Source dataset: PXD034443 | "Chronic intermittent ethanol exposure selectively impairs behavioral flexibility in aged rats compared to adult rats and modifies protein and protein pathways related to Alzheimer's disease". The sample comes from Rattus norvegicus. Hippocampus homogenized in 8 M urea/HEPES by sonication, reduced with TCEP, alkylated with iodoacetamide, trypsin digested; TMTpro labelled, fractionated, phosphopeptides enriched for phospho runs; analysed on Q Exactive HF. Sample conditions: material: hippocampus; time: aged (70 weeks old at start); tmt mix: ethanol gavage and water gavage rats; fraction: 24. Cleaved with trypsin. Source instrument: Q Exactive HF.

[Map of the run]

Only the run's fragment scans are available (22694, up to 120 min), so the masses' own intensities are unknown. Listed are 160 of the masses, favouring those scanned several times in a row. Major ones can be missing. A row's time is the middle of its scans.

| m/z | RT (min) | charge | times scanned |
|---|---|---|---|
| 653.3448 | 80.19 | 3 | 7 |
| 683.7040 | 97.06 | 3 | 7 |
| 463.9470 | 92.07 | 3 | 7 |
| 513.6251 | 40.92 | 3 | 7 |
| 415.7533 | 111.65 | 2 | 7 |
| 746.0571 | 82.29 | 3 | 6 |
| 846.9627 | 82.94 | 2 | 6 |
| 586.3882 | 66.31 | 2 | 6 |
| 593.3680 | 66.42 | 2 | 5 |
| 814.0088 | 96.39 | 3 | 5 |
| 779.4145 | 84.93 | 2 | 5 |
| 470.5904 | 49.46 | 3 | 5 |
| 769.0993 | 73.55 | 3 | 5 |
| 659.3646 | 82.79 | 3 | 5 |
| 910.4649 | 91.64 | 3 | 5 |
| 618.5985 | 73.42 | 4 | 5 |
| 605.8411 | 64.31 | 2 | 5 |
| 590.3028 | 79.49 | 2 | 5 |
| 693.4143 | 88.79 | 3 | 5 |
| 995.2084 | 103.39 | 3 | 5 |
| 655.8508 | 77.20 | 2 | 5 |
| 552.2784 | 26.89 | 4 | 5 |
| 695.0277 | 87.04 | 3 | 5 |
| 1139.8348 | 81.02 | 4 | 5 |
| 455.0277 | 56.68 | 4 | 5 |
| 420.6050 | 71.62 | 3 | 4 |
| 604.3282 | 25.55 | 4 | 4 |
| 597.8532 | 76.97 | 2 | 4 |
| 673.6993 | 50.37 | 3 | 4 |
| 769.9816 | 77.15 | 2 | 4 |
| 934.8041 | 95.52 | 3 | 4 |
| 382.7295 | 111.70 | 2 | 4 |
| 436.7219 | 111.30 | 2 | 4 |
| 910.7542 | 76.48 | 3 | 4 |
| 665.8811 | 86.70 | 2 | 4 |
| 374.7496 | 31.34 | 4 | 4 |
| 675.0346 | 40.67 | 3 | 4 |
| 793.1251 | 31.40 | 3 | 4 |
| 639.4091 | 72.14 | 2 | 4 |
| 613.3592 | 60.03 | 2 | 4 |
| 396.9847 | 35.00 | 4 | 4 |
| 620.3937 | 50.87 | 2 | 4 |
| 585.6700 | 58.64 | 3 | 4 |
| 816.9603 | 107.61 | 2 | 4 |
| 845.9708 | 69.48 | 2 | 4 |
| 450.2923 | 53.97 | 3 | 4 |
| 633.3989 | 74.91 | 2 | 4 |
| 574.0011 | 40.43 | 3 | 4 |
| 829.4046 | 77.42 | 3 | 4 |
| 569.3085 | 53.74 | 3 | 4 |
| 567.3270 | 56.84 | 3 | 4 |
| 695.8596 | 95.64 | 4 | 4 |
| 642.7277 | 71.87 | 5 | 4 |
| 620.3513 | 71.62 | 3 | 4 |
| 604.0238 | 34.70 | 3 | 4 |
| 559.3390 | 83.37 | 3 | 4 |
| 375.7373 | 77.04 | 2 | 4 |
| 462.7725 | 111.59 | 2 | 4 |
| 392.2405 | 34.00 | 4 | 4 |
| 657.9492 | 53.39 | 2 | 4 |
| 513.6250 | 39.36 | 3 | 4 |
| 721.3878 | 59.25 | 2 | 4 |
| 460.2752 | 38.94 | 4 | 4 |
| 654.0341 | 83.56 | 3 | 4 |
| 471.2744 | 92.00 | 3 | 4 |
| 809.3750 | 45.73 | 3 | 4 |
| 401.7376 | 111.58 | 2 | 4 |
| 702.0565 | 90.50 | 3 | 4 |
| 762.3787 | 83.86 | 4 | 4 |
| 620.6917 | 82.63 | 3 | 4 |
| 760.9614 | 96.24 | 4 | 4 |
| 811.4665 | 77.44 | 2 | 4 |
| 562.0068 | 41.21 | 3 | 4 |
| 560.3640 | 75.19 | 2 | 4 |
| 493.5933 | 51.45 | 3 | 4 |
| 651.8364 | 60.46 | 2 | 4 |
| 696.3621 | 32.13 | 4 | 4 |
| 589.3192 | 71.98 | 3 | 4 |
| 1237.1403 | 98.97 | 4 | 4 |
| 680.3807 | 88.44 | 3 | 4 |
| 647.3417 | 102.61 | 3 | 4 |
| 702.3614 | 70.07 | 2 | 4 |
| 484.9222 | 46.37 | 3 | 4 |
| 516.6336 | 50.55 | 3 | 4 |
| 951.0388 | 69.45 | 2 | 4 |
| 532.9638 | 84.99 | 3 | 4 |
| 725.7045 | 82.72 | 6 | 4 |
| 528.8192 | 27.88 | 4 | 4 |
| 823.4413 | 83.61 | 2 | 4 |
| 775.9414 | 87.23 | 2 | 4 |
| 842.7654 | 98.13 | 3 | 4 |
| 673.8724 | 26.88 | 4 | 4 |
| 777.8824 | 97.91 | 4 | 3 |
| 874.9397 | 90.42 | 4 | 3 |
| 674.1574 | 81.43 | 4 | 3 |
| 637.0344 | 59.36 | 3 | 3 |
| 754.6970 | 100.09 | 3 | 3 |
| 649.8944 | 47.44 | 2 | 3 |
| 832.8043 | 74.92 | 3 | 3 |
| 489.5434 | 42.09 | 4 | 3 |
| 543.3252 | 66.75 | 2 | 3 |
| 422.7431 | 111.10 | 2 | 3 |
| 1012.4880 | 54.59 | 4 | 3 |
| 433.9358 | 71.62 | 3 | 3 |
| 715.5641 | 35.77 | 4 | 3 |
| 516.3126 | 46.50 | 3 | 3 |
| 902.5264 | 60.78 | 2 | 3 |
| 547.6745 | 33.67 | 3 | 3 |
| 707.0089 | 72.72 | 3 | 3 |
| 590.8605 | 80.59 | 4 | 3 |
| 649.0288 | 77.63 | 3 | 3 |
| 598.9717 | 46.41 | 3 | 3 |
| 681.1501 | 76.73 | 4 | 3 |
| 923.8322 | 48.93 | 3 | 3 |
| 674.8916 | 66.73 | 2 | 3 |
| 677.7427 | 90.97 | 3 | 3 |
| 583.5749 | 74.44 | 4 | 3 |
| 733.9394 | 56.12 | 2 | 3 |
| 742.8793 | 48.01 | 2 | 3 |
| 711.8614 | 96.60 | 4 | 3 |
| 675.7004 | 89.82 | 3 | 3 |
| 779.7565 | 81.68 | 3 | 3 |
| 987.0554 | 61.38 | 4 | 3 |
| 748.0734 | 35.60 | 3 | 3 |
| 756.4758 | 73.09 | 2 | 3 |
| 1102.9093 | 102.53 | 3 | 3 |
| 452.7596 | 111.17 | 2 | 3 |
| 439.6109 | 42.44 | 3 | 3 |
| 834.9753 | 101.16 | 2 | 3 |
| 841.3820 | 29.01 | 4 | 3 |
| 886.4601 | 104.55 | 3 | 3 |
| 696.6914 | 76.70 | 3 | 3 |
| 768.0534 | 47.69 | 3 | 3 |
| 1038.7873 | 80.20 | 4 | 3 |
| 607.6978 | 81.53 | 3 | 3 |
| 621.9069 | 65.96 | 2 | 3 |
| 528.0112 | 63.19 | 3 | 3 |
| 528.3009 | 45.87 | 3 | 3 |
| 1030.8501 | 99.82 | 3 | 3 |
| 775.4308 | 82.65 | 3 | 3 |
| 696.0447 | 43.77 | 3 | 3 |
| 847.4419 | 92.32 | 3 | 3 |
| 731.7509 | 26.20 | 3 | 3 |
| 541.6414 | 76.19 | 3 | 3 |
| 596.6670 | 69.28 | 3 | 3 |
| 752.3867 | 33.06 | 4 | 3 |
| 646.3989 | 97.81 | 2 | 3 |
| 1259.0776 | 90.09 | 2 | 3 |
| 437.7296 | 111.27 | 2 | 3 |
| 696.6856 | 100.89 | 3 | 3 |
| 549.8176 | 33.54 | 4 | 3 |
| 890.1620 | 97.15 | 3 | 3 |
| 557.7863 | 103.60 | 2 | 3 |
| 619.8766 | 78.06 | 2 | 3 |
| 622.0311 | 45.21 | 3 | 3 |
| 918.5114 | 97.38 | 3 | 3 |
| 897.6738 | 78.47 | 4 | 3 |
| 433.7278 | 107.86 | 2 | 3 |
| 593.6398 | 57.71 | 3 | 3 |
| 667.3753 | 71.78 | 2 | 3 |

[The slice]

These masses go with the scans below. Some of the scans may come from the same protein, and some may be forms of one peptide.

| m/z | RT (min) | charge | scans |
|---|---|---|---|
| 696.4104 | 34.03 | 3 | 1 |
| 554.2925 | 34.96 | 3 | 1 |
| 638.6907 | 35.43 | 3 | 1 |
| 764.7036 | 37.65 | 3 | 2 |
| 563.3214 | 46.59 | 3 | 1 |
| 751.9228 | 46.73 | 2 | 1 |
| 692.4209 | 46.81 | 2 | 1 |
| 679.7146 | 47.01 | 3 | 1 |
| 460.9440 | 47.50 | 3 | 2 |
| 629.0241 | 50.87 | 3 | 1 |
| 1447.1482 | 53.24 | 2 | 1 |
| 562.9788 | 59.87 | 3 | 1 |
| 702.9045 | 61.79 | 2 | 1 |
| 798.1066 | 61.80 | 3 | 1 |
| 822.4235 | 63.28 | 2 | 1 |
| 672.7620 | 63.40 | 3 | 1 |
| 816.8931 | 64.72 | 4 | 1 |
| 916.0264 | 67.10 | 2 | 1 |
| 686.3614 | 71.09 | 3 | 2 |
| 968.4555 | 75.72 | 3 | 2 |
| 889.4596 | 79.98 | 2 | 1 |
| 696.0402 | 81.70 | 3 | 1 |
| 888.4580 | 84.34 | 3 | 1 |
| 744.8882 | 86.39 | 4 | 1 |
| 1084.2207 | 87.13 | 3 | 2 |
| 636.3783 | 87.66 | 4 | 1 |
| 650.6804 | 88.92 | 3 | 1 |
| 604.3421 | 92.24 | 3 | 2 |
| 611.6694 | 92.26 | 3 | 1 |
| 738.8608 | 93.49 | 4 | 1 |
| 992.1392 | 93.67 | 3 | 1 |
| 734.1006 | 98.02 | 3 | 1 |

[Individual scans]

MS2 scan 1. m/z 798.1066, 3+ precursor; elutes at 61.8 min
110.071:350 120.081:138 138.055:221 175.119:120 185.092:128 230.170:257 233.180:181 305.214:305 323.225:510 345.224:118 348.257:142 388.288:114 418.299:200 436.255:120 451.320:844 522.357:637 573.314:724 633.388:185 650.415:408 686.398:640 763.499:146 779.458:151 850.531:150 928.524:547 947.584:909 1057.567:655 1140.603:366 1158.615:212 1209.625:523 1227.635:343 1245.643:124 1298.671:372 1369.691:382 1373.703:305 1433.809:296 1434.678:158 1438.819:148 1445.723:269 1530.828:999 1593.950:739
Ions assigned:
| m/z | ion |
|---|---|
| 451.320 | y1 +K[+304.2071] |
| 522.357 | y2 +A |
| 650.415 | y3 +Q |
| 763.499 | y4 +L |
| 850.531 | y5 +S |
| 947.584 | y6 +P |
| 436.255 | b1 +[+304.2071]-M |
| 573.314 | b2 +H |
| 686.398 | b3 +I |
| 928.524 | b5 +LE |
| 1057.567 | b6 +E |
| 1158.615 | b7 +T |
| 1245.643 | b8 +S |
| 1445.723 | b10 +AE |
| 633.388 | y3-NH3 |
| 1140.603 | b7-H2O |
| 1227.635 | b8-H2O |
| 1298.671 | b9-H2O |
| 185.092 | internal PS |
| 110.071 | immonium H |
| 305.214 | tag ion |
Possible peptides: {"[+304.2071]-MHILEETSAEPSLQAK[+304.2071]": "99%"}
Protein: Myocardin related transcription factor A (Mrtfa, A0A0G2JXC5)

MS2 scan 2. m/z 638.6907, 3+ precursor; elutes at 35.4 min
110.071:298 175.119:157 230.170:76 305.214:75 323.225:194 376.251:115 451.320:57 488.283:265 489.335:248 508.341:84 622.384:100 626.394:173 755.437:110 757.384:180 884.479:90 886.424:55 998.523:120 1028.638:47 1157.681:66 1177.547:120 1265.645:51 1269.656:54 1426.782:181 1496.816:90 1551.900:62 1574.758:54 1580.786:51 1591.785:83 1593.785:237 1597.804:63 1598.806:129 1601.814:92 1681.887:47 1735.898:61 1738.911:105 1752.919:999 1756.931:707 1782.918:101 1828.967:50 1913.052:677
Ions assigned:
| m/z | ion |
|---|---|
| 175.119 | y1 +R |
| 488.283 | y4 +AIE |
| 757.384 | y7 +GPD |
| 886.424 | y8 +E |
| 1177.547 | y10 +YQ |
| 1028.638 | b3 +[+304.2071]-K[+304.2071]YQ |
| 1157.681 | b4 +E |
| 1426.782 | b7 +GPD |
| 305.214 | tag ion |
Possible peptides: {"[+304.2071]-K[+304.2071]YQEGPDAIER": "99%"}
Protein: G-protein-signaling modulator 1 (Gpsm1, Q9R080)

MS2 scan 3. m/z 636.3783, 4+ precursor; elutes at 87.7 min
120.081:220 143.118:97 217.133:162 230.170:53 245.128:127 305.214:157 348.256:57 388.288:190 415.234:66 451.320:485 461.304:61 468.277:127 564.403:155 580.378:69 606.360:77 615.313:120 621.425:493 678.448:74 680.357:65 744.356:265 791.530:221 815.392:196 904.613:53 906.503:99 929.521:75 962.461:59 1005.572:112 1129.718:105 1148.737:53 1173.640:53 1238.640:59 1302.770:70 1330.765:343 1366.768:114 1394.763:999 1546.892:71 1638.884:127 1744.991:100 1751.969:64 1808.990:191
Ions assigned:
| m/z | ion |
|---|---|
| 451.320 | y1 +K[+304.2071] |
| 564.403 | y2 +L |
| 621.425 | y3 +G |
| 791.530 | y5 +GI |
| 904.613 | y6 +L |
| 1148.737 | y8 +PF |
| 468.277 | b1 +[+304.2071]-Y |
| 615.313 | b2 +M[+15.9949] |
| 744.356 | b3 +E |
| 815.392 | b4 +A |
| 962.461 | b5 +F |
| 1394.763 | b6 +K[+304.2071] |
| 1638.884 | b8 +PF |
| 1751.969 | b9 +L |
| 1808.990 | b10 +G |
| 680.357 | b3-CH4SO |
| 1330.765 | b6-CH4SO |
| 1744.991 | b10-CH4SO |
| 1366.768 | a6 |
| 217.133 | internal PF-CO |
| 245.128 | internal PF |
| 415.234 | internal PFLG |
| 580.378 | internal FK[+304.2071] |
| 120.081 | immonium F |
| 305.214 | tag ion |
Possible peptides: {"[+304.2071]-YM[+15.9949]EAFK[+304.2071]PFLGIGLK[+304.2071]": "99%"}
Protein: Importin subunit beta-1 (Kpnb1, P52296)

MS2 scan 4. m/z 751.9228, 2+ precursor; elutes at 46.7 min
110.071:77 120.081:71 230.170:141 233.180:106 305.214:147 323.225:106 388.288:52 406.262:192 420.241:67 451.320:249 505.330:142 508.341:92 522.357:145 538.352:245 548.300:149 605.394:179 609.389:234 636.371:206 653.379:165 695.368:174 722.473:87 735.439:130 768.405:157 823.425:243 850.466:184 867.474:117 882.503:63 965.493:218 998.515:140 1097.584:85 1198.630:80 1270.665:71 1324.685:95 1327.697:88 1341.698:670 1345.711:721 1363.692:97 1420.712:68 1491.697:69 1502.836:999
Ions assigned:
| m/z | ion |
|---|---|
| 451.320 | y1 +K[+304.2071] |
| 538.352 | y2 +S |
| 653.379 | y3 +D |
| 768.405 | y4 +D |
| 867.474 | y5 +V |
| 998.515 | y6 +M |
| 1097.584 | y7 +V |
| 406.262 | b1 +[+304.2071]-T |
| 505.330 | b2 +V |
| 636.371 | b3 +M |
| 735.439 | b4 +V |
| 850.466 | b5 +D |
| 965.493 | b6 +D |
| 1502.836 | precursor |
| 305.214 | tag ion |
Possible peptides: {"[+304.2071]-TVMVDDSK[+304.2071]": "99%"}
Protein: Talin 2 (Tln2, D3ZA84)

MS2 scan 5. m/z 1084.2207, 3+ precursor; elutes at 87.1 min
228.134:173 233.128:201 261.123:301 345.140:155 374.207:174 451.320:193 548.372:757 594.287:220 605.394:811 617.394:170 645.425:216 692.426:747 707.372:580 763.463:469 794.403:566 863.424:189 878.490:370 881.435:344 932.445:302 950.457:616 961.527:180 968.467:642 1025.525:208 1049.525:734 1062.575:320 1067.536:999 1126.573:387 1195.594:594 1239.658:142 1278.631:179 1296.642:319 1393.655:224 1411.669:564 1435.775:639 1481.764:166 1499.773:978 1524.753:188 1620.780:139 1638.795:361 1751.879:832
Ions assigned:
| m/z | ion |
|---|---|
| 451.320 | y1 +K[+304.2071] |
| 548.372 | y2 +P |
| 605.394 | y3 +G |
| 692.426 | y4 +S |
| 763.463 | y5 +A |
| 878.490 | y6 +D |
| 1025.525 | y7 +M[+15.9949] |
| 1126.573 | y8 +T |
| 1239.658 | y9 +L |
| 1499.773 | y11 +PY |
| 594.287 | b2 +[+304.2071]-C[+57.0215]E |
| 707.372 | b3 +L |
| 794.403 | b4 +S |
| 881.435 | b5 +S |
| 968.467 | b6 +S |
| 1067.536 | b7 +V |
| 1195.594 | b8 +Q |
| 1296.642 | b9 +T |
| 1411.669 | b10 +D |
| 1524.753 | b11 +I |
| 1638.795 | b12 +N |
| 1751.879 | b13 +L |
| 961.527 | y7-CH4SO |
| 1062.575 | y8-CH4SO |
| 1435.775 | y11-CH4SO |
| 1481.764 | y11-H2O |
| 863.424 | b5-H2O |
| 950.457 | b6-H2O |
| 1049.525 | b7-H2O |
| 1278.631 | b9-H2O |
| 1393.655 | b10-H2O |
| 1620.780 | b12-H2O |
| 228.134 | internal VQ |
| 233.128 | internal PY-CO |
| 261.123 | internal PY |
| 345.140 | internal QTD |
| 374.207 | internal LPY |
Possible peptides: {"[+304.2071]-C[+57.0215]ELSSSVQTDINLPYLTM[+15.9949]DASGPK[+304.2071]": "99%"}
Protein: Stress-70 protein, mitochondrial (Hspa9, P48721)

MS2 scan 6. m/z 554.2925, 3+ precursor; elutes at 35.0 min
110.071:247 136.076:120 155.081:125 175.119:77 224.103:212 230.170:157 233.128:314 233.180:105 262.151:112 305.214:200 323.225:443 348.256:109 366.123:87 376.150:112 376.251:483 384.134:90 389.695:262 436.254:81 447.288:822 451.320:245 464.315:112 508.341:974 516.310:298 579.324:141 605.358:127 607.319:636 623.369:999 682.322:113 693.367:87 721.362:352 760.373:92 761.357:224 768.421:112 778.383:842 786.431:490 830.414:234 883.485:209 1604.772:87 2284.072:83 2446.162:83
Ions assigned:
| m/z | ion |
|---|---|
| 451.320 | y1 +K[+304.2071] |
| 508.341 | y2 +G |
| 623.369 | y3 +D |
| 786.431 | y4 +Y |
| 883.485 | y5 +P |
| 376.251 | b1 +[+304.2071]-A |
| 447.288 | b2 +A |
| 607.319 | b3 +C[+57.0215] |
| 721.362 | b4 +N |
| 778.383 | b5 +G |
| 605.358 | y3-H2O |
| 768.421 | y4-H2O |
| 760.373 | b5-H2O |
| 761.357 | b5-NH3 |
| 348.256 | a1 |
| 579.324 | a3 |
| 693.367 | a4 |
| 155.081 | internal GP |
| 376.150 | internal PYD |
| 136.076 | immonium Y |
| 305.214 | tag ion |
Possible peptides: {"[+304.2071]-AAC[+57.0215]NGPYDGK[+304.2071]": "99%"}
Protein: Glyoxalase domain-containing protein 4 (Glod4, Q5I0D1)

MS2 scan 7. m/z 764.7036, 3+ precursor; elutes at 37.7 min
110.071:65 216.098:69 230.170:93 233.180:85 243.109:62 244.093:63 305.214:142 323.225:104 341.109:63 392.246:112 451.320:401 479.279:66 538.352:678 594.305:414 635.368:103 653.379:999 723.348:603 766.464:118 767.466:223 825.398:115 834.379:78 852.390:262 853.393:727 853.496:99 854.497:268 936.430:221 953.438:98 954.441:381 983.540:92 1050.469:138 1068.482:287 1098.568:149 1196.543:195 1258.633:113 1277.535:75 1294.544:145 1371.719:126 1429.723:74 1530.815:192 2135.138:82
Ions assigned:
| m/z | ion |
|---|---|
| 451.320 | y1 +K[+304.2071] |
| 538.352 | y2 +S |
| 653.379 | y3 +D |
| 766.464 | y4 +L |
| 853.496 | y5 +S |
| 392.246 | b1 +[+304.2071]-S |
| 479.279 | b2 +S |
| 594.305 | b3 +D |
| 723.348 | b4 +E |
| 852.390 | b5 +E |
| 953.438 | b6 +T |
| 635.368 | y3-H2O |
| 834.379 | b5-H2O |
| 216.098 | internal TN |
| 243.109 | internal NQ |
| 244.093 | internal QD |
| 305.214 | tag ion |
Possible peptides: {"[+304.2071]-SSDEETNQDESLDSK[+304.2071]": "99%"}
Protein: Protein sel-1 homolog 1 (Sel1l, Q80Z70)

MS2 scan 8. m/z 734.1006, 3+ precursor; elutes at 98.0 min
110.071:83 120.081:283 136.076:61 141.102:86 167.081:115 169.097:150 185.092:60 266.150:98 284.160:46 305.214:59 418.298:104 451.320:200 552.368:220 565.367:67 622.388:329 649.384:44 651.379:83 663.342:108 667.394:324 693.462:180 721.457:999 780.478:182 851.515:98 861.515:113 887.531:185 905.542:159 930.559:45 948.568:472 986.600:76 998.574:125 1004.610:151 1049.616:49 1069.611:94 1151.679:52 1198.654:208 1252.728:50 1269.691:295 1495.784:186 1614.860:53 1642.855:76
Ions assigned:
| m/z | ion |
|---|---|
| 451.320 | y1 +K[+304.2071] |
| 552.368 | y2 +T |
| 667.394 | y3 +D |
| 780.478 | y4 +I |
| 851.515 | y5 +A |
| 948.568 | y6 +P |
| 1049.616 | y7 +T |
| 418.298 | b1 +[+304.2071]-L |
| 565.367 | b2 +F |
| 622.388 | b3 +G |
| 721.457 | b4 +V |
| 905.542 | b6 +PS |
| 1004.610 | b7 +V |
| 1151.679 | b8 +F |
| 1252.728 | b9 +T |
| 649.384 | y3-H2O |
| 930.559 | y6-H2O |
| 887.531 | b6-H2O |
| 986.600 | b7-H2O |
| 693.462 | a4 |
| 141.102 | internal PA-CO |
| 167.081 | internal PS-H2O |
| 169.097 | internal PA |
| 185.092 | internal PS |
| 266.150 | internal VPS-H2O |
| 284.160 | internal VPS |
| 120.081 | immonium F |
| 305.214 | tag ion |
Possible peptides: {"[+304.2071]-LFGVPSVFTPAIDTK[+304.2071]": "99%"}
Protein: Cytoplasmic tRNA 2-thiolation protein 2 (Ctu2, Q3B7U4)

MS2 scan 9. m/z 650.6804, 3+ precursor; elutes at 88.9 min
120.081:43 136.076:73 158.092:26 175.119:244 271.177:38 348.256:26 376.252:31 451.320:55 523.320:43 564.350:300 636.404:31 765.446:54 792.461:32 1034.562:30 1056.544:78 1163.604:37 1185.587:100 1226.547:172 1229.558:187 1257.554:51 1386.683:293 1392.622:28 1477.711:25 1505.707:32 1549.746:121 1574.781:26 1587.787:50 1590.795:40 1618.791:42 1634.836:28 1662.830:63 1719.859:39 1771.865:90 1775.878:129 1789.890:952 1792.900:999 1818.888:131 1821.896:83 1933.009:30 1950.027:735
Ions assigned:
| m/z | ion |
|---|---|
| 175.119 | y1 +R |
| 564.350 | y4 +YII |
| 792.461 | y6 +LD |
| 1034.562 | y8 +NQ |
| 1185.587 | y9 +E[+21.9819] |
| 1574.781 | y12 +FLE |
| 376.252 | b1 +[+304.2071]-A |
| 523.320 | b2 +F |
| 636.404 | b3 +L |
| 765.446 | b4 +E |
| 1386.683 | b9 |
| 1549.746 | b10 +Y |
| 1662.830 | b11 +I |
| 158.092 | y1-NH3 |
| 271.177 | y2-NH3 |
| 348.256 | a1 |
| 1634.836 | a11 |
| 1950.027 | precursor |
| 120.081 | immonium F |
| 136.076 | immonium Y |
Possible peptides: {"[+304.2071]-AFLEENQLDYIIR plus a sodium ion in place of a proton (+21.982 Da), site not determined": "90%"}
Protein: Serine/threonine-protein phosphatase 5 (Ppp5c, P53042)

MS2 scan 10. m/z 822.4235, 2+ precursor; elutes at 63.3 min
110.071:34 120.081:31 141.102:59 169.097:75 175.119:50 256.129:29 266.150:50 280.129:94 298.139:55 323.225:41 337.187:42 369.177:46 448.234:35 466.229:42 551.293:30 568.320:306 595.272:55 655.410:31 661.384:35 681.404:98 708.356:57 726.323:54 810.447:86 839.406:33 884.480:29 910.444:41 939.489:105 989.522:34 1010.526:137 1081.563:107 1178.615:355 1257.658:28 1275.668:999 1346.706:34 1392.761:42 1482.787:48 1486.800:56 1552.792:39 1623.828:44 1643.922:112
Ions assigned:
| m/z | ion |
|---|---|
| 175.119 | y1 +R |
| 568.320 | y6 |
| 681.404 | y7 +L |
| 810.447 | y8 +E |
| 939.489 | y9 +E |
| 1010.526 | y10 +A |
| 1081.563 | y11 +A |
| 1178.615 | y12 +P |
| 1275.668 | y13 +P |
| 1346.706 | y14 +A |
| 298.139 | b3 +[+42.0106]-ASP |
| 369.177 | b4 +A |
| 466.229 | b5 +P |
| 551.293 | y6-NH3 |
| 1257.658 | y13-H2O |
| 280.129 | b3-H2O |
| 141.102 | internal PA-CO |
| 169.097 | internal PA |
| 256.129 | internal SPA |
| 266.150 | internal PAP |
| 337.187 | internal APPA |
| 595.272 | internal PPAAEE |
Possible peptides: {"[+42.0106]-ASPAPPAAEELPGPAAR": "99%"}
Protein: G-protein-signaling modulator 1 (Gpsm1, Q9R080)

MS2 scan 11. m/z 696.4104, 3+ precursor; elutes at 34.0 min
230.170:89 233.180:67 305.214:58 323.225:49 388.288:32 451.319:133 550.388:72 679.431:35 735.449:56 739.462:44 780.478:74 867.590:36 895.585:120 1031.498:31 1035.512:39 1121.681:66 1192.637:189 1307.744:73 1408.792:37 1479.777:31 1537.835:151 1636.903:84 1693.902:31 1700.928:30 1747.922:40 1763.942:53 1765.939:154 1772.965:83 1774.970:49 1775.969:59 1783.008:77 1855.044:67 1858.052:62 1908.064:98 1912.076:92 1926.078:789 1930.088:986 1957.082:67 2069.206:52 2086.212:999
Ions assigned:
| m/z | ion |
|---|---|
| 451.319 | y1 +K[+304.2071] |
| 550.388 | y2 +V |
| 679.431 | y3 +E |
| 780.478 | y4 +T |
| 1192.637 | y8 |
| 895.585 | b3 +[+304.2071]-GTK[+304.2071] |
| 1121.681 | b5 +PE |
| 1307.744 | b7 +GE |
| 1408.792 | b8 +T |
| 1537.835 | b9 +E |
| 1636.903 | b10 +V |
| 867.590 | a3 |
| 305.214 | tag ion |
Possible peptides: {"[+304.2071]-GTK[+304.2071]PEGETEVK[+304.2071]": "99%"}
Protein: Spermatid perinuclear RNA-binding protein (Strbp, Q9JKU6)

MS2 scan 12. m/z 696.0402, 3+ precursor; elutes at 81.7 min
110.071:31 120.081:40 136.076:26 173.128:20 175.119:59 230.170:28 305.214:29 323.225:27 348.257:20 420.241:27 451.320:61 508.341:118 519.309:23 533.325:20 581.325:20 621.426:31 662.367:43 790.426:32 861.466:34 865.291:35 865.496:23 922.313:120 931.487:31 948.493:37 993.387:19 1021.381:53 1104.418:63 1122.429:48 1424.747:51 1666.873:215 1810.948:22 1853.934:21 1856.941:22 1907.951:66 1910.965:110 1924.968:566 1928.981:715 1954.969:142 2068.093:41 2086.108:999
Ions assigned: none
Possible peptides: none found

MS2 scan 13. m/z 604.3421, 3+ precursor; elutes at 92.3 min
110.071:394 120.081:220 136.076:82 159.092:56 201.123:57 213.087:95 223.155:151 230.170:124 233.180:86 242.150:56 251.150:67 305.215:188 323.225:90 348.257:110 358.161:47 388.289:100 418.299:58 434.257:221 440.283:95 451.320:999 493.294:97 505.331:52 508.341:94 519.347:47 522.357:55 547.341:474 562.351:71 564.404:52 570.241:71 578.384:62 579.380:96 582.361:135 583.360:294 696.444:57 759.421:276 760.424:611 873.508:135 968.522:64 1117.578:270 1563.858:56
Ions assigned:
| m/z | ion |
|---|---|
| 451.320 | y1 +K[+304.2071] |
| 582.361 | y2 +M |
| 434.257 | b1 +[+304.2071]-E |
| 547.341 | b2 +L |
| 759.421 | b4 +PD |
| 519.347 | a2 |
| 358.161 | internal DLE |
| 570.241 | internal PDLED |
| 305.215 | tag ion |
Possible peptides: {"[+304.2071]-ELPDLEDLMK[+304.2071]": "99%"}
Protein: Glyoxalase domain-containing protein 4 (Glod4, Q5I0D1)

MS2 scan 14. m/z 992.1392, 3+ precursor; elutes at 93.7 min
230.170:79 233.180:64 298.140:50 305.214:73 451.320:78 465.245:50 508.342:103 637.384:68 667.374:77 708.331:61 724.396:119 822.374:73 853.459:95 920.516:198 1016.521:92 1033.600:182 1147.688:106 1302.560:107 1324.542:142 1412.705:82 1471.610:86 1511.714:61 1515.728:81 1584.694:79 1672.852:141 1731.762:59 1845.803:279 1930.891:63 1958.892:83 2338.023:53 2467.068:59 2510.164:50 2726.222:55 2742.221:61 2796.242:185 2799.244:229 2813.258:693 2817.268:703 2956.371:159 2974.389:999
Ions assigned:
| m/z | ion |
|---|---|
| 451.320 | y1 +K[+304.2071] |
| 508.342 | y2 +G |
| 637.384 | y3 +E |
| 853.459 | y5 +SE |
| 1016.521 | y6 +Y |
| 2510.164 | y18 |
| 465.245 | b1 +[+304.2071]-C[+57.0215] |
| 708.331 | b3 +NE |
| 822.374 | b4 +N |
| 1324.542 | b8 |
| 1471.610 | b9 +F |
| 1584.694 | b10 +I |
| 1731.762 | b11 +F |
| 1845.803 | b12 +N |
| 1958.892 | b13 +L |
| 2338.023 | b16 +YSE |
| 2467.068 | b17 +E |
| 1930.891 | a13 |
| 2974.389 | precursor |
| 305.214 | tag ion |
Possible peptides: {"[+304.2071]-C[+57.0215]NENYTTDFIFNLYSEEGK[+304.2071] with a sodium ion in place of a proton (+21.982 Da); the site is not settled": "90%"}
Protein: ATP-dependent 6-phosphofructokinase, muscle type (Pfkm, P47858)

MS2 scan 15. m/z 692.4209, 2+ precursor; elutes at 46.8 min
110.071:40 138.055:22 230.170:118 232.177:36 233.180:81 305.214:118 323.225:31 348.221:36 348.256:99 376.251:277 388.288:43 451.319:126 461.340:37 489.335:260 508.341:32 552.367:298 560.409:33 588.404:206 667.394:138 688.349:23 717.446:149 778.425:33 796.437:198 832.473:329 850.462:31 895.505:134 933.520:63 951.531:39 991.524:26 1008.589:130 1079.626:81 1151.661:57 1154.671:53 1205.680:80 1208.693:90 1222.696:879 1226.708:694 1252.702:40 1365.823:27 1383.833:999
Ions assigned:
| m/z | ion |
|---|---|
| 451.319 | y1 +K[+304.2071] |
| 552.367 | y2 +T |
| 667.394 | y3 +D |
| 796.437 | y4 +E |
| 895.505 | y5 +V |
| 1008.589 | y6 +L |
| 376.251 | b1 +[+304.2071]-A |
| 489.335 | b2 +L |
| 588.404 | b3 +V |
| 717.446 | b4 +E |
| 832.473 | b5 +D |
| 933.520 | b6 +T |
| 778.425 | y4-H2O |
| 348.256 | a1 |
| 461.340 | a2 |
| 560.409 | a3 |
| 1383.833 | precursor |
| 305.214 | tag ion |
Possible peptides: {"[+304.2071]-ALVEDTK[+304.2071]": "99%"}
Protein: Talin 2 (Tln2, D3ZA84)

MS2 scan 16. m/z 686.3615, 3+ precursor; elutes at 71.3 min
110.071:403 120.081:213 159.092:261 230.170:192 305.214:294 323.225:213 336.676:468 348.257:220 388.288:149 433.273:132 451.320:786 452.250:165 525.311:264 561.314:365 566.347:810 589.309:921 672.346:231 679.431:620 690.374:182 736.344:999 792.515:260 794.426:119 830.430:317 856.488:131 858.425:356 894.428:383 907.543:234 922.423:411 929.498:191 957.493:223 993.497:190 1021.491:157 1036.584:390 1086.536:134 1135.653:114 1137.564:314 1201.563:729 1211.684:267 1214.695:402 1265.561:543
Ions assigned:
| m/z | ion |
|---|---|
| 451.320 | y1 +K[+304.2071] |
| 566.347 | y2 +D |
| 679.431 | y3 +L |
| 792.515 | y4 +L |
| 907.543 | y5 +D |
| 1036.584 | y6 +E |
| 1135.653 | y7 +V |
| 452.250 | b1 +[+304.2071]-M[+15.9949] |
| 589.309 | b2 +H |
| 736.344 | b3 +M[+15.9949] |
| 922.423 | b4 +W |
| 1021.491 | b5 +V |
| 1265.561 | b7 +ED |
| 525.311 | b2-CH4SO |
| 672.346 | b3-CH4SO |
| 858.425 | b4-CH4SO |
| 957.493 | b5-CH4SO |
| 1086.536 | b6-CH4SO |
| 1201.563 | b7-CH4SO |
| 561.314 | a2 |
| 894.428 | a4 |
| 993.497 | a5 |
| 110.071 | immonium H |
| 159.092 | immonium W |
| 305.214 | tag ion |
Possible peptides: {"[+304.2071]-M[+15.9949]HM[+15.9949]WVEDLLDK[+304.2071]": "99%"}
Protein: Prenylcysteine oxidase 1 (Pcyox1, Q99ML5)

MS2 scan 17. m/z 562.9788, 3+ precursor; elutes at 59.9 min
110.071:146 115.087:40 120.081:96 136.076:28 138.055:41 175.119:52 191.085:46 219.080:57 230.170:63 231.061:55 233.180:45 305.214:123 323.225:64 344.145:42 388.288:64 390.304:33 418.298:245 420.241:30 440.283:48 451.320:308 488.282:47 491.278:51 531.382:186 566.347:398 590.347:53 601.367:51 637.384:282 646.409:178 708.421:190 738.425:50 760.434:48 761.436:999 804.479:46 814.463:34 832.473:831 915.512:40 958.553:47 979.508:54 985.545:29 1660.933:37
Ions assigned:
| m/z | ion |
|---|---|
| 451.320 | y1 +K[+304.2071] |
| 566.347 | y2 +D |
| 637.384 | y3 +A |
| 708.421 | y4 +A |
| 418.298 | b1 +[+304.2071]-L |
| 531.382 | b2 +L |
| 646.409 | b3 +D |
| 761.436 | b4 +D |
| 832.473 | b5 +A |
| 979.508 | b6 +M[+15.9949] |
| 814.463 | b5-H2O |
| 915.512 | b6-CH4SO |
| 390.304 | a1 |
| 804.479 | a5 |
| 191.085 | internal AM[+15.9949]-CO |
| 219.080 | internal AM[+15.9949] |
| 231.061 | internal DD |
| 344.145 | internal LDD |
| 305.214 | tag ion |
Possible peptides: {"[+304.2071]-LLDDAM[+15.9949]AADK[+304.2071]": "99%"}
Protein: Glyoxalase domain-containing protein 4 (Glod4, Q5I0D1)

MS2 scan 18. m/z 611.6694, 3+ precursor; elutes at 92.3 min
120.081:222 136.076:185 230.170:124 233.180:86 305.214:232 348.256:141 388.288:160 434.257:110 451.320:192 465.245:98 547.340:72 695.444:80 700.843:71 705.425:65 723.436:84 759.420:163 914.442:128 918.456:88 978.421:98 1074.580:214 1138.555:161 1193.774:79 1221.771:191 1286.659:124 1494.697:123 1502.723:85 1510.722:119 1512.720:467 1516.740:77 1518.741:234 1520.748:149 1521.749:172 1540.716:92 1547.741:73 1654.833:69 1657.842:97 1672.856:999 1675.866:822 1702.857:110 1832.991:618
Ions assigned:
| m/z | ion |
|---|---|
| 451.320 | y1 +K[+304.2071] |
| 695.444 | y3 +LM |
| 1074.580 | y6 +LE[+21.9819]D |
| 1286.659 | y8 +PD |
| 434.257 | b1 +[+304.2071]-E |
| 547.340 | b2 +L |
| 759.420 | b4 +PD |
| 1138.555 | b7 +LE[+21.9819]D |
| 1832.991 | precursor |
| 305.214 | tag ion |
Possible peptides: {"[+304.2071]-ELPDLEDLMK[+304.2071] with a sodium ion in place of a proton (+21.982 Da) (unlocalised)": "40%"}
Protein: Glyoxalase domain-containing protein 4 (Glod4, Q5I0D1), if the peptide is right

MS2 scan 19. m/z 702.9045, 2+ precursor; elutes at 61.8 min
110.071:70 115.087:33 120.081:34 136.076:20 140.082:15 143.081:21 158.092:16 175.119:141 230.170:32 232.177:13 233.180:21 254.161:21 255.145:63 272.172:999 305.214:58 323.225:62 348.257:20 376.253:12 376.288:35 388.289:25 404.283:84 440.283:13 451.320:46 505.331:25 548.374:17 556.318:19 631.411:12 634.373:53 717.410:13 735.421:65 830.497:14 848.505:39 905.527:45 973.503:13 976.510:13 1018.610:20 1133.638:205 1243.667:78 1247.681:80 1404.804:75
Ions assigned:
| m/z | ion |
|---|---|
| 175.119 | y1 +R |
| 272.172 | y2 +P |
| 404.283 | b1 +[+304.2071]-V |
| 505.331 | b2 +T |
| 634.373 | b3 +E |
| 735.421 | b4 +T |
| 848.505 | b5 +L |
| 905.527 | b6 +G |
| 1018.610 | b7 +L |
| 1133.638 | b8 +D |
| 158.092 | y1-NH3 |
| 254.161 | y2-H2O |
| 255.145 | y2-NH3 |
| 717.410 | b4-H2O |
| 830.497 | b5-H2O |
| 376.288 | a1 |
| 1404.804 | precursor |
| 305.214 | tag ion |
Possible peptides: {"[+304.2071]-VTETLGLDPR": "99%"}
Protein: Contactin-associated protein like 5-3 (Cntnap5c, Q0V8T4)

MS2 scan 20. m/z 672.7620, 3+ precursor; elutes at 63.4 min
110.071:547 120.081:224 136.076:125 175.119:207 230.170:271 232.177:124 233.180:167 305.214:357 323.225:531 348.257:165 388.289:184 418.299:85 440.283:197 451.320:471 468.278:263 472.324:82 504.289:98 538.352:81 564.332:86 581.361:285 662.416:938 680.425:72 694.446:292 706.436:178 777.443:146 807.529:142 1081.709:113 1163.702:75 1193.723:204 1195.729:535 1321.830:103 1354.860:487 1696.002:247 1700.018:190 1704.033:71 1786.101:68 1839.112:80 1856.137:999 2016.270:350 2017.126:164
Ions assigned:
| m/z | ion |
|---|---|
| 451.320 | y1 +K[+304.2071] |
| 662.416 | y3 +PN |
| 777.443 | y4 +D |
| 468.278 | b1 +[+304.2071]-Y |
| 581.361 | b2 +L |
| 694.446 | b3 +I |
| 807.529 | b4 +L |
| 1354.860 | b6 +K[+304.2071]D |
| 440.283 | a1 |
| 2016.270 | precursor |
| 136.076 | immonium Y |
| 305.214 | tag ion |
Possible peptides: {"[+304.2071]-YLILK[+304.2071]DPNK[+304.2071]": "99%"}
Protein: Eukaryotic translation initiation factor 3 subunit D (Eif3d, Q6AYK8)

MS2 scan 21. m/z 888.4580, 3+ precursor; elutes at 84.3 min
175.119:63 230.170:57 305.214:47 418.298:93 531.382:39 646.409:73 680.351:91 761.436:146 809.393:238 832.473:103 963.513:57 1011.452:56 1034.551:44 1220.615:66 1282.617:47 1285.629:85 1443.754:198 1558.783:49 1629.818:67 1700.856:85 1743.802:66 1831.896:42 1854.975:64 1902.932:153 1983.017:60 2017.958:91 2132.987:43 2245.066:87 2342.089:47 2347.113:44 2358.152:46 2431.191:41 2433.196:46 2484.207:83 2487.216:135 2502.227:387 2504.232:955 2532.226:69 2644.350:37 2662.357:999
Relative to scan 17, the neutral mass is about 976.44 Da heavier. Recurring here: scan 17's b1, b2, b3, b4 and b5.
Ions assigned:
| m/z | ion |
|---|---|
| 175.119 | y1 +R |
| 680.351 | y5 |
| 809.393 | y6 +E |
| 1011.452 | y8 +SD |
| 1443.754 | y9 +K[+304.2071] |
| 1558.783 | y10 +D |
| 1629.818 | y11 +A |
| 1700.856 | y12 +A |
| 1831.896 | y13 +M |
| 1902.932 | y14 +A |
| 2017.958 | y15 +D |
| 2132.987 | y16 +D |
| 418.298 | b1 +[+304.2071]-L |
| 531.382 | b2 +L |
| 646.409 | b3 +D |
| 761.436 | b4 +D |
| 832.473 | b5 +A |
| 963.513 | b6 +M |
| 1034.551 | b7 +A |
| 1220.615 | b9 +AD |
| 1854.975 | b12 +K[+304.2071]SD |
| 305.214 | tag ion |
Possible peptides: {"[+304.2071]-LLDDAMAADK[+304.2071]SDEWFATR": "99%"}
Protein: Glyoxalase domain-containing protein 4 (Glod4, Q5I0D1)

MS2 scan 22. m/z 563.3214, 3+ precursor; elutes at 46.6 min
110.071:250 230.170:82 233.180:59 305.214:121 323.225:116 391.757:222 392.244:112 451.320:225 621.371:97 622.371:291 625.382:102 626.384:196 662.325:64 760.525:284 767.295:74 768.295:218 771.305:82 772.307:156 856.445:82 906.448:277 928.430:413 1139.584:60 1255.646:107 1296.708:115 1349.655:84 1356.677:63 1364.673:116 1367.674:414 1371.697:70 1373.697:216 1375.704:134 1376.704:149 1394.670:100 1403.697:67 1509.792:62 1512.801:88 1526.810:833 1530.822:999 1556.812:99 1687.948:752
Ions assigned:
| m/z | ion |
|---|---|
| 451.320 | y1 +K[+304.2071] |
| 760.525 | y4 +PVL |
| 1296.708 | y9 |
| 392.244 | b1 +[+304.2071]-S |
| 928.430 | b6 |
| 1687.948 | precursor |
| 305.214 | tag ion |
Possible peptides: {"[+304.2071]-SPSQSDPVLK[+304.2071] plus a sodium ion in place of a proton (+21.982 Da), site not determined": "30%"}
Protein: Glyoxalase domain-containing protein 4 (Glod4, Q5I0D1), if the peptide is right

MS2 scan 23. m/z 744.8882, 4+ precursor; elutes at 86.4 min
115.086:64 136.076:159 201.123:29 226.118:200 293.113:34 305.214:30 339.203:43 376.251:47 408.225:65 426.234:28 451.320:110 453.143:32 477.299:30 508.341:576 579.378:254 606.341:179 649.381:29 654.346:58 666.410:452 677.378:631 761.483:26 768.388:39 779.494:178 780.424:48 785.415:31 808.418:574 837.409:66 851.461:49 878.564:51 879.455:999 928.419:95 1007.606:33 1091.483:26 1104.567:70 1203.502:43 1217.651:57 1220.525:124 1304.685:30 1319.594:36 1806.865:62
Ions assigned:
| m/z | ion |
|---|---|
| 451.320 | y1 +K[+304.2071] |
| 508.341 | y2 +G |
| 579.378 | y3 +A |
| 666.410 | y4 +S |
| 779.494 | y5 +L |
| 878.564 | y6 +V |
| 1007.606 | y7 +E |
| 376.251 | b1 +[+304.2071]-A |
| 477.299 | b2 +T |
| 606.341 | b3 +E |
| 677.378 | b4 +A |
| 808.418 | b5 +M |
| 879.455 | b6 +A |
| 1104.567 | b8 +PQ |
| 1217.651 | b9 +L |
| 1304.685 | b10 +S |
| 1806.865 | b14 |
| 649.381 | y4-NH3 |
| 761.483 | y5-H2O |
| 780.424 | a5 |
| 851.461 | a6 |
| 201.123 | internal LS |
| 226.118 | internal PQ |
| 293.113 | internal YE |
| 339.203 | internal PQL |
| 426.234 | internal PQLS |
| 453.143 | internal C[+57.0215]YE |
| 654.346 | internal PQLSLD |
| 136.076 | immonium Y |
| 305.214 | tag ion |
Possible peptides: {"[+304.2071]-ATEAMAPQLSLDNC[+57.0215]YEVLSAGK[+304.2071]": "99%"}
Protein: Kelch repeat and BTB domain containing 11 (Kbtbd11, D4A5J1)

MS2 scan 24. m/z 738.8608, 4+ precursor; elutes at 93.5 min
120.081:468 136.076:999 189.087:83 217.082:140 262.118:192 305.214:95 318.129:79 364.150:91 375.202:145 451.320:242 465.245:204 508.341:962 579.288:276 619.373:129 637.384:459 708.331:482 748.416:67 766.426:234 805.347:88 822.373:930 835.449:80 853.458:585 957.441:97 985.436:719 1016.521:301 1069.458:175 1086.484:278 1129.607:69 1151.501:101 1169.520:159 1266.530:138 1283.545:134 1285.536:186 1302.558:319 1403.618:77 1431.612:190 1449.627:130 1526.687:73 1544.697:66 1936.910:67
Relative to scan 14, this peptide measures about 21.98 Da lighter. Shared peaks include that scan's b1, b3, b4, y1, y2, y3, y5 and y6. Shifted by that mass: scan 14's b8 to 1302.558, b9 to 1449.627, b13 to 1936.910.
Ions assigned:
| m/z | ion |
|---|---|
| 451.320 | y1 +K[+304.2071] |
| 508.341 | y2 +G |
| 637.384 | y3 +E |
| 766.426 | y4 +E |
| 853.458 | y5 +S |
| 1016.521 | y6 +Y |
| 1129.607 | y7 +L |
| 465.245 | b1 +[+304.2071]-C[+57.0215] |
| 579.288 | b2 +N |
| 708.331 | b3 +E |
| 822.373 | b4 +N |
| 985.436 | b5 +Y |
| 1086.484 | b6 +T |
| 1302.558 | b8 +TD |
| 1449.627 | b9 +F |
| 1936.910 | b13 |
| 619.373 | y3-H2O |
| 748.416 | y4-H2O |
| 375.202 | y4-NH3 2+ |
| 835.449 | y5-H2O |
| 805.347 | b4-NH3 |
| 1069.458 | b6-NH3 |
| 1169.520 | b7-H2O |
| 1285.536 | b8-NH3 |
| 1431.612 | b9-H2O |
| 1544.697 | b10-H2O |
| 957.441 | a5 |
| 189.087 | internal TD-CO |
| 217.082 | internal TD |
| 262.118 | internal FN |
| 318.129 | internal TTD |
| 364.150 | internal TDF |
| 120.081 | immonium F |
| 136.076 | immonium Y |
| 305.214 | tag ion |
Possible peptides: {"[+304.2071]-C[+57.0215]NENYTTDFIFNLYSEEGK[+304.2071]": "99%"}
Protein: ATP-dependent 6-phosphofructokinase, muscle type (Pfkm, P47858)

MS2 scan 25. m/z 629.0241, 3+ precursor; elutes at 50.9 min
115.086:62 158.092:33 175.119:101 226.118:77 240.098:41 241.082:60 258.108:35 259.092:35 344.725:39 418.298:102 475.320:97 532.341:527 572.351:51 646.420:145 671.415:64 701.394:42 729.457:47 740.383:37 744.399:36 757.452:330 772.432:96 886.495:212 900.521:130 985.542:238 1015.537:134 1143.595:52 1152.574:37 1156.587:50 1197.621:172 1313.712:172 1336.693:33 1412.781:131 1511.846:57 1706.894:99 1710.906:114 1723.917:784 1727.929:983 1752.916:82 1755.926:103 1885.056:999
Ions assigned:
| m/z | ion |
|---|---|
| 175.119 | y1 +R |
| 572.351 | y6 |
| 701.394 | y7 +E |
| 772.432 | y8 +A |
| 985.542 | y10 +NV |
| 1197.621 | y12 +PD |
| 532.341 | b3 +[+304.2071]-AGV |
| 344.725 | b4 2+ +R |
| 900.521 | b6 +PD |
| 1313.712 | b10 |
| 1412.781 | b11 +V |
| 1511.846 | b12 +V |
| 158.092 | y1-NH3 |
| 1336.693 | y13-NH3 |
| 671.415 | b4-NH3 |
| 1885.056 | precursor |
Possible peptides: {"[+304.2071]-AGVRPDNVAEVVAGAR": "99%"}
Protein: Kelch repeat and BTB domain containing 11 (Kbtbd11, D4A5J1)

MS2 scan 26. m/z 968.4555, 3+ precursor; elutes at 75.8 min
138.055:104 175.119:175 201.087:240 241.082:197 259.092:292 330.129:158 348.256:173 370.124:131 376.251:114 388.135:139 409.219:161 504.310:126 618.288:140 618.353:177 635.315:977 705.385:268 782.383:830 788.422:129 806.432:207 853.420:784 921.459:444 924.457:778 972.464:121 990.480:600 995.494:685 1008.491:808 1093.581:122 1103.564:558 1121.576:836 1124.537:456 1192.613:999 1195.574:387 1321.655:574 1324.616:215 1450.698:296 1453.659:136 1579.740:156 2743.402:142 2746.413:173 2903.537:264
Ions assigned:
| m/z | ion |
|---|---|
| 175.119 | y1 +R |
| 409.219 | y3 +AY |
| 635.315 | y5 +PE |
| 782.383 | y6 +F |
| 853.420 | y7 +A |
| 924.457 | y8 +A |
| 995.494 | y9 +A |
| 1124.537 | y10 +E |
| 1195.574 | y11 +A |
| 1324.616 | y12 +E |
| 1453.659 | y13 +E |
| 376.251 | b1 +[+304.2071]-A |
| 504.310 | b2 +Q |
| 618.353 | b3 +N |
| 705.385 | b4 +S |
| 806.432 | b5 +T |
| 921.459 | b6 +D |
| 1008.491 | b7 +S |
| 1121.576 | b8 +L |
| 1192.613 | b9 +A |
| 1321.655 | b10 +E |
| 1450.698 | b11 +E |
| 1579.740 | b12 +E |
| 618.288 | y5-NH3 |
| 788.422 | b5-H2O |
| 990.480 | b7-H2O |
| 1103.564 | b8-H2O |
| 348.256 | a1 |
| 1093.581 | a8 |
| 201.087 | internal AE |
| 241.082 | internal EE-H2O |
| 259.092 | internal EE |
| 330.129 | internal AEE |
| 370.124 | internal EEE-H2O |
| 388.135 | internal EEE |
Possible peptides: {"[+304.2071]-AQNSTDSLAEEEEAEAAAFPEAYR": "99%"}
Protein: Brain-enriched guanylate kinase-associated protein (Begain, O88881)

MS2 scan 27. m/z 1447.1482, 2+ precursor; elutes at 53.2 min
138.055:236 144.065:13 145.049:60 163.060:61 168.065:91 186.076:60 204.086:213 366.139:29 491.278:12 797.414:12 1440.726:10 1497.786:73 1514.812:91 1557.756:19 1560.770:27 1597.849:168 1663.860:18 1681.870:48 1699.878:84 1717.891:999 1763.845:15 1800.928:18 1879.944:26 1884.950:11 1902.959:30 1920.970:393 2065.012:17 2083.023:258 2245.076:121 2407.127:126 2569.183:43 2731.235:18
Ions assigned:
| m/z | ion |
|---|---|
| 797.414 | y7 |
| 491.278 | b2 +[+304.2071]-GE |
| 138.055 | ox HexNAc fragment |
| 144.065 | ox HexNAc fragment |
| 168.065 | ox HexNAc-2H2O |
| 186.076 | ox HexNAc-H2O |
| 204.086 | ox HexNAc |
| 366.139 | ox HexHexNAc |
| 1514.812 | Y0 |
| 1717.891 | Y1 |
| 1920.970 | Y2 |
| 2083.023 | Y3 |
| 2245.076 | Y4 |
| 2407.127 | Y5 |
Possible peptides: {"[+304.2071]-GELN[+1378.4757]STLFSSR": "90%"}
Protein: Prenylcysteine oxidase 1 (Pcyox1, Q99ML5)

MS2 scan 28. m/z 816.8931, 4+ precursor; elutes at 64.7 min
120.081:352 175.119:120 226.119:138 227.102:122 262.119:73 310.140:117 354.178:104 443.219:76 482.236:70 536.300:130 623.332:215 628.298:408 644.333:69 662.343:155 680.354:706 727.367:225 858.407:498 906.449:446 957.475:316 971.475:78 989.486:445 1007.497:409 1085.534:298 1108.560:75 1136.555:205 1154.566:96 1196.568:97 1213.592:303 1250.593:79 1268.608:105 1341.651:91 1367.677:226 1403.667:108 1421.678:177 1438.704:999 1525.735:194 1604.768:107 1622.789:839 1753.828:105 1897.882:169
Ions assigned:
| m/z | ion |
|---|---|
| 175.119 | y1 +R |
| 443.219 | y3 +MH |
| 628.298 | y5 +GQ |
| 727.367 | y6 +V |
| 858.407 | y7 +M |
| 957.475 | y8 +V |
| 1085.534 | y9 +Q |
| 1213.592 | y10 +Q |
| 1341.651 | y11 +Q |
| 1438.704 | y12 +P |
| 1525.735 | y13 +S |
| 1622.789 | y14 +P |
| 1753.828 | y15 +M |
| 1897.882 | y17 +GS |
| 536.300 | b3 +[+304.2071]-SGS |
| 623.332 | b4 +S |
| 680.354 | b5 +G |
| 906.449 | b7 +PE |
| 1007.497 | b8 +T |
| 1154.566 | b9 +F |
| 1268.608 | b10 +N |
| 1367.677 | b11 +V |
| 1196.568 | y10-NH3 |
| 1421.678 | y12-NH3 |
| 1604.768 | y14-H2O |
| 662.343 | b5-H2O |
| 989.486 | b8-H2O |
| 1136.555 | b9-H2O |
| 1250.593 | b10-H2O |
| 226.119 | internal PQ |
| 227.102 | internal PE |
| 262.119 | internal FN |
| 354.178 | internal PQQ |
| 482.236 | internal PQQQ |
| 120.081 | immonium F |
Possible peptides: {"[+304.2071]-SGSSGPETFNVGSMPSPQQQVMVGQMHR": "99%"}
Protein: Talin 2 (Tln2, D3ZA84)

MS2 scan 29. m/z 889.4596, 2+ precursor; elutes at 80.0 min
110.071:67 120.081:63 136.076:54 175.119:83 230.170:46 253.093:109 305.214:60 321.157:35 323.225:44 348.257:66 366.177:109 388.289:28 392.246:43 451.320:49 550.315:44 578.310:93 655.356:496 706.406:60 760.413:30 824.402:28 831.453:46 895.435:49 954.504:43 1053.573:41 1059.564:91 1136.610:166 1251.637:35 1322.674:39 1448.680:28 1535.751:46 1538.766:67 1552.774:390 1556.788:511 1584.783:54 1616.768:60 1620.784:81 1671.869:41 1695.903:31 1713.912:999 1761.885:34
Ions assigned:
| m/z | ion |
|---|---|
| 175.119 | y1 +R |
| 655.356 | y5 |
| 954.504 | y8 +ALD |
| 1053.573 | y9 +V |
| 392.246 | b1 +[+304.2071]-S |
| 578.310 | b3 +AD |
| 321.157 | y2-NH3 |
| 1136.610 | y10-CH4SO |
| 1251.637 | y11-CH4SO |
| 1322.674 | y12-CH4SO |
| 760.413 | b5-CH4SO |
| 831.453 | b6-CH4SO |
| 1059.564 | b8-CH4SO |
| 550.315 | a3 |
| 120.081 | immonium F |
| 136.076 | immonium Y |
| 305.214 | tag ion |
Possible peptides: {"[+304.2071]-SADM[+15.9949]VALDGFLYR": "99%"}
Protein: Kelch repeat and BTB domain containing 11 (Kbtbd11, D4A5J1)

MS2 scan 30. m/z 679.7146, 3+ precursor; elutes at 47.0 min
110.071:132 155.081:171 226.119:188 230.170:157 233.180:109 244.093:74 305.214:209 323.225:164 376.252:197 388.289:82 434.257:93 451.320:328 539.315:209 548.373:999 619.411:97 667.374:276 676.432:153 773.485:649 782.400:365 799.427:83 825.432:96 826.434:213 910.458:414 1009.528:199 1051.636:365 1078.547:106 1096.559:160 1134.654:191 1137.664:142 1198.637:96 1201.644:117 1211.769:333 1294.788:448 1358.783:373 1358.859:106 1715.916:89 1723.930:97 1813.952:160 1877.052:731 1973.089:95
Ions assigned:
| m/z | ion |
|---|---|
| 451.320 | y1 +K[+304.2071] |
| 548.373 | y2 +P |
| 619.411 | y3 +A |
| 676.432 | y4 +G |
| 773.485 | y5 +P |
| 376.252 | b1 +[+304.2071]-A |
| 539.315 | b2 +Y |
| 667.374 | b3 +Q |
| 782.400 | b4 +D |
| 910.458 | b5 +Q |
| 1009.528 | b6 +V |
| 1096.559 | b7 +S |
| 1078.547 | b7-H2O |
| 155.081 | internal PG |
| 226.119 | internal APG |
| 244.093 | internal QD |
| 305.214 | tag ion |
Possible peptides: {"[+304.2071]-AYQDQVSPAPGAPK[+304.2071]": "99%"}
Protein: Myocardin related transcription factor A (Mrtfa, A0A0G2JXC5)

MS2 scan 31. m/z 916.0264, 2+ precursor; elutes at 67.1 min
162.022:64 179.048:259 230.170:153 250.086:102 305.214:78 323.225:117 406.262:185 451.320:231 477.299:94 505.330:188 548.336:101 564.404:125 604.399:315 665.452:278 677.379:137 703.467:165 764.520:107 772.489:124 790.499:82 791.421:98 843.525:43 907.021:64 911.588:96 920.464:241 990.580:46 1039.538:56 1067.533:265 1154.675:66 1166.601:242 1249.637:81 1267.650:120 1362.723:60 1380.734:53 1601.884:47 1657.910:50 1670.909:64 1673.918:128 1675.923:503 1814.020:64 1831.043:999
Ions assigned:
| m/z | ion |
|---|---|
| 451.320 | y1 +K[+304.2071] |
| 564.404 | y2 +L |
| 665.452 | y3 +T |
| 764.520 | y4 +V |
| 911.588 | y5 +F |
| 1154.675 | y7 +NE |
| 406.262 | b1 +[+304.2071]-T |
| 477.299 | b2 +A |
| 548.336 | b3 +A |
| 677.379 | b4 +E |
| 791.421 | b5 +N |
| 920.464 | b6 +E |
| 1067.533 | b7 +F |
| 1166.601 | b8 +V |
| 1267.650 | b9 +T |
| 1380.734 | b10 +L |
| 1249.637 | b9-H2O |
| 1362.723 | b10-H2O |
| 1039.538 | a7 |
| 907.021 | precursor-H2O 2+ |
| 1831.043 | precursor |
| 305.214 | tag ion |
Possible peptides: {"[+304.2071]-TAAENEFVTLK[+304.2071]": "99%"}
Protein: Keratin, type II cytoskeletal 6A (KRT6A, P02538, Homo sapiens) (or a close relative), a common contaminant

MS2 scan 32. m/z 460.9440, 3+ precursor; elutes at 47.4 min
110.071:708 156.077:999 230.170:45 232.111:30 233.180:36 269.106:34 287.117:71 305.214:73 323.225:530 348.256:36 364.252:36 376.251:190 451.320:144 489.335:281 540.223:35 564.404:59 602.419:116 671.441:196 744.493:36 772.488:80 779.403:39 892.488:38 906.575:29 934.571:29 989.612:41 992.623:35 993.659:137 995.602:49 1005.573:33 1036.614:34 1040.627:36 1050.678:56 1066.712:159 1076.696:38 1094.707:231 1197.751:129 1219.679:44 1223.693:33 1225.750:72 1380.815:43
Ions assigned:
| m/z | ion |
|---|---|
| 779.403 | y6 |
| 892.488 | y7 +L |
| 1005.573 | y8 +L |
| 376.251 | b1 +[+304.2071]-A |
| 489.335 | b2 +L |
| 602.419 | b3 +L |
| 671.441 | b4-H2O |
| 348.256 | a1 |
| 1380.815 | precursor |
| 305.214 | tag ion |
Possible peptides: {"[+304.2071]-ALLSEFLQR": "70%"}
Protein: Cytochrome b5 reductase 4 (Cyb5r4, Q68EJ0), if the peptide is right

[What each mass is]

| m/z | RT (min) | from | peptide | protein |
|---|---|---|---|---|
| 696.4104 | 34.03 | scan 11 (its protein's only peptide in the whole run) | [+304.2071]-GTK[+304.2071]PEGETEVK[+304.2071] | Strbp (rests on one peptide) |
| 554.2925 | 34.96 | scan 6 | [+304.2071]-AAC[+57.0215]NGPYDGK[+304.2071] | Glod4 |
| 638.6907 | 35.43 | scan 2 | [+304.2071]-K[+304.2071]YQEGPDAIER | Gpsm1 |
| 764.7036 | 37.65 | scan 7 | [+304.2071]-SSDEETNQDESLDSK[+304.2071] | Sel1l |
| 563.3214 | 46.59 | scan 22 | [+304.2071]-SPSQSDPVLK[+304.2071] with a sodium ion in place of a proton (+21.982 Da) (unlocalised) (only a guess) | Glod4, if the peptide is right |
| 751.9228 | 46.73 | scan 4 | [+304.2071]-TVMVDDSK[+304.2071] | Tln2 |
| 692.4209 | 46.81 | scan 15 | [+304.2071]-ALVEDTK[+304.2071] | Tln2 |
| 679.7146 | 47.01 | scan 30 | [+304.2071]-AYQDQVSPAPGAPK[+304.2071] | Mrtfa |
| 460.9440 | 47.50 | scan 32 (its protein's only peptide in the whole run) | [+304.2071]-ALLSEFLQR (uncertain) | Cyb5r4, if the peptide is right (rests on one peptide) |
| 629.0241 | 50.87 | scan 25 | [+304.2071]-AGVRPDNVAEVVAGAR | Kbtbd11 |
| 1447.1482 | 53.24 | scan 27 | [+304.2071]-GELN[+1378.4757]STLFSSR | Pcyox1 |
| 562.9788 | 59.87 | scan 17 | [+304.2071]-LLDDAM[+15.9949]AADK[+304.2071] | Glod4 |
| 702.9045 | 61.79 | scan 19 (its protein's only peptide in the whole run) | [+304.2071]-VTETLGLDPR | Cntnap5c (rests on one peptide) |
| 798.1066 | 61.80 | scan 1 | [+304.2071]-MHILEETSAEPSLQAK[+304.2071] | Mrtfa |
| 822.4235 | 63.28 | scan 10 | [+42.0106]-ASPAPPAAEELPGPAAR | Gpsm1 |
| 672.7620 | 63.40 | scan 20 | [+304.2071]-YLILK[+304.2071]DPNK[+304.2071] | Eif3d |
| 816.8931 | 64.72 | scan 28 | [+304.2071]-SGSSGPETFNVGSMPSPQQQVMVGQMHR | Tln2 |
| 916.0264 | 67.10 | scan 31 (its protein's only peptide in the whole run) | [+304.2071]-TAAENEFVTLK[+304.2071] | KRT6A of Homo sapiens (or a close relative), a contaminant (rests on one peptide) |
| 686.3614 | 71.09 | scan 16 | [+304.2071]-M[+15.9949]HM[+15.9949]WVEDLLDK[+304.2071] | Pcyox1 |
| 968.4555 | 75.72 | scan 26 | [+304.2071]-AQNSTDSLAEEEEAEAAAFPEAYR | Begain |
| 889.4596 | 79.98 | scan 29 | [+304.2071]-SADM[+15.9949]VALDGFLYR | Kbtbd11 |
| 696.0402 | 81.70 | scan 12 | no label | - |
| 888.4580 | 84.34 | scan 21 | [+304.2071]-LLDDAMAADK[+304.2071]SDEWFATR | Glod4 |
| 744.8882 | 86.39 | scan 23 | [+304.2071]-ATEAMAPQLSLDNC[+57.0215]YEVLSAGK[+304.2071] | Kbtbd11 |
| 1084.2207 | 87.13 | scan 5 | [+304.2071]-C[+57.0215]ELSSSVQTDINLPYLTM[+15.9949]DASGPK[+304.2071] | Hspa9 |
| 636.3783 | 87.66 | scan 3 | [+304.2071]-YM[+15.9949]EAFK[+304.2071]PFLGIGLK[+304.2071] | Kpnb1 |
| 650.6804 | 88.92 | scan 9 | [+304.2071]-AFLEENQLDYIIR with a sodium ion in place of a proton (+21.982 Da); the site is not settled | Ppp5c |
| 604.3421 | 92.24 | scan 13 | [+304.2071]-ELPDLEDLMK[+304.2071] | Glod4 |
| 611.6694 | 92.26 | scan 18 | [+304.2071]-ELPDLEDLMK[+304.2071] with a sodium ion in place of a proton (+21.982 Da) (unlocalised) (only a guess) | Glod4, if the peptide is right |
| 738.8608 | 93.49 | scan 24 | [+304.2071]-C[+57.0215]NENYTTDFIFNLYSEEGK[+304.2071] | Pfkm |
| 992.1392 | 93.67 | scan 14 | [+304.2071]-C[+57.0215]NENYTTDFIFNLYSEEGK[+304.2071], carrying a sodium ion in place of a proton (+21.982 Da) at an undetermined site | Pfkm |
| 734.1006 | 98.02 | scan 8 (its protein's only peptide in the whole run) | [+304.2071]-LFGVPSVFTPAIDTK[+304.2071] | Ctu2 (rests on one peptide) |

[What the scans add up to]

- Scans 1 and 30: 2 peptides of Myocardin related transcription factor A (Mrtfa, A0A0G2JXC5). These scans cover residues 152-167 and 492-505 of its 1038 residues.
- Scans 2 and 10: 2 peptides of G-protein-signaling modulator 1 (Gpsm1, Q9R080). These scans cover residues 2-18 and 451-461 of its 673 residues.
- Scans 4, 15 and 28: 3 peptides of Talin 2 (Tln2, D3ZA84). These scans cover residues 103-110, 460-487 and 2028-2034 of its 2559 residues.
- Scans 6, 13, 17 and 21: 4 peptides of Glyoxalase domain-containing protein 4 (Glod4, Q5I0D1). These scans cover residues 43-52, 210-219 and 274-291 of its 298 residues. Scans 18 and 22 may belong here too.
- Scans 16 and 27: 2 peptides of Prenylcysteine oxidase 1 (Pcyox1, Q99ML5). These scans cover residues 152-162 and 349-359 of its 504 residues.
- Scans 23, 25 and 29: 3 peptides of Kelch repeat and BTB domain containing 11 (Kbtbd11, D4A5J1). These scans cover residues 203-218, 229-250 and 498-510 of its 633 residues.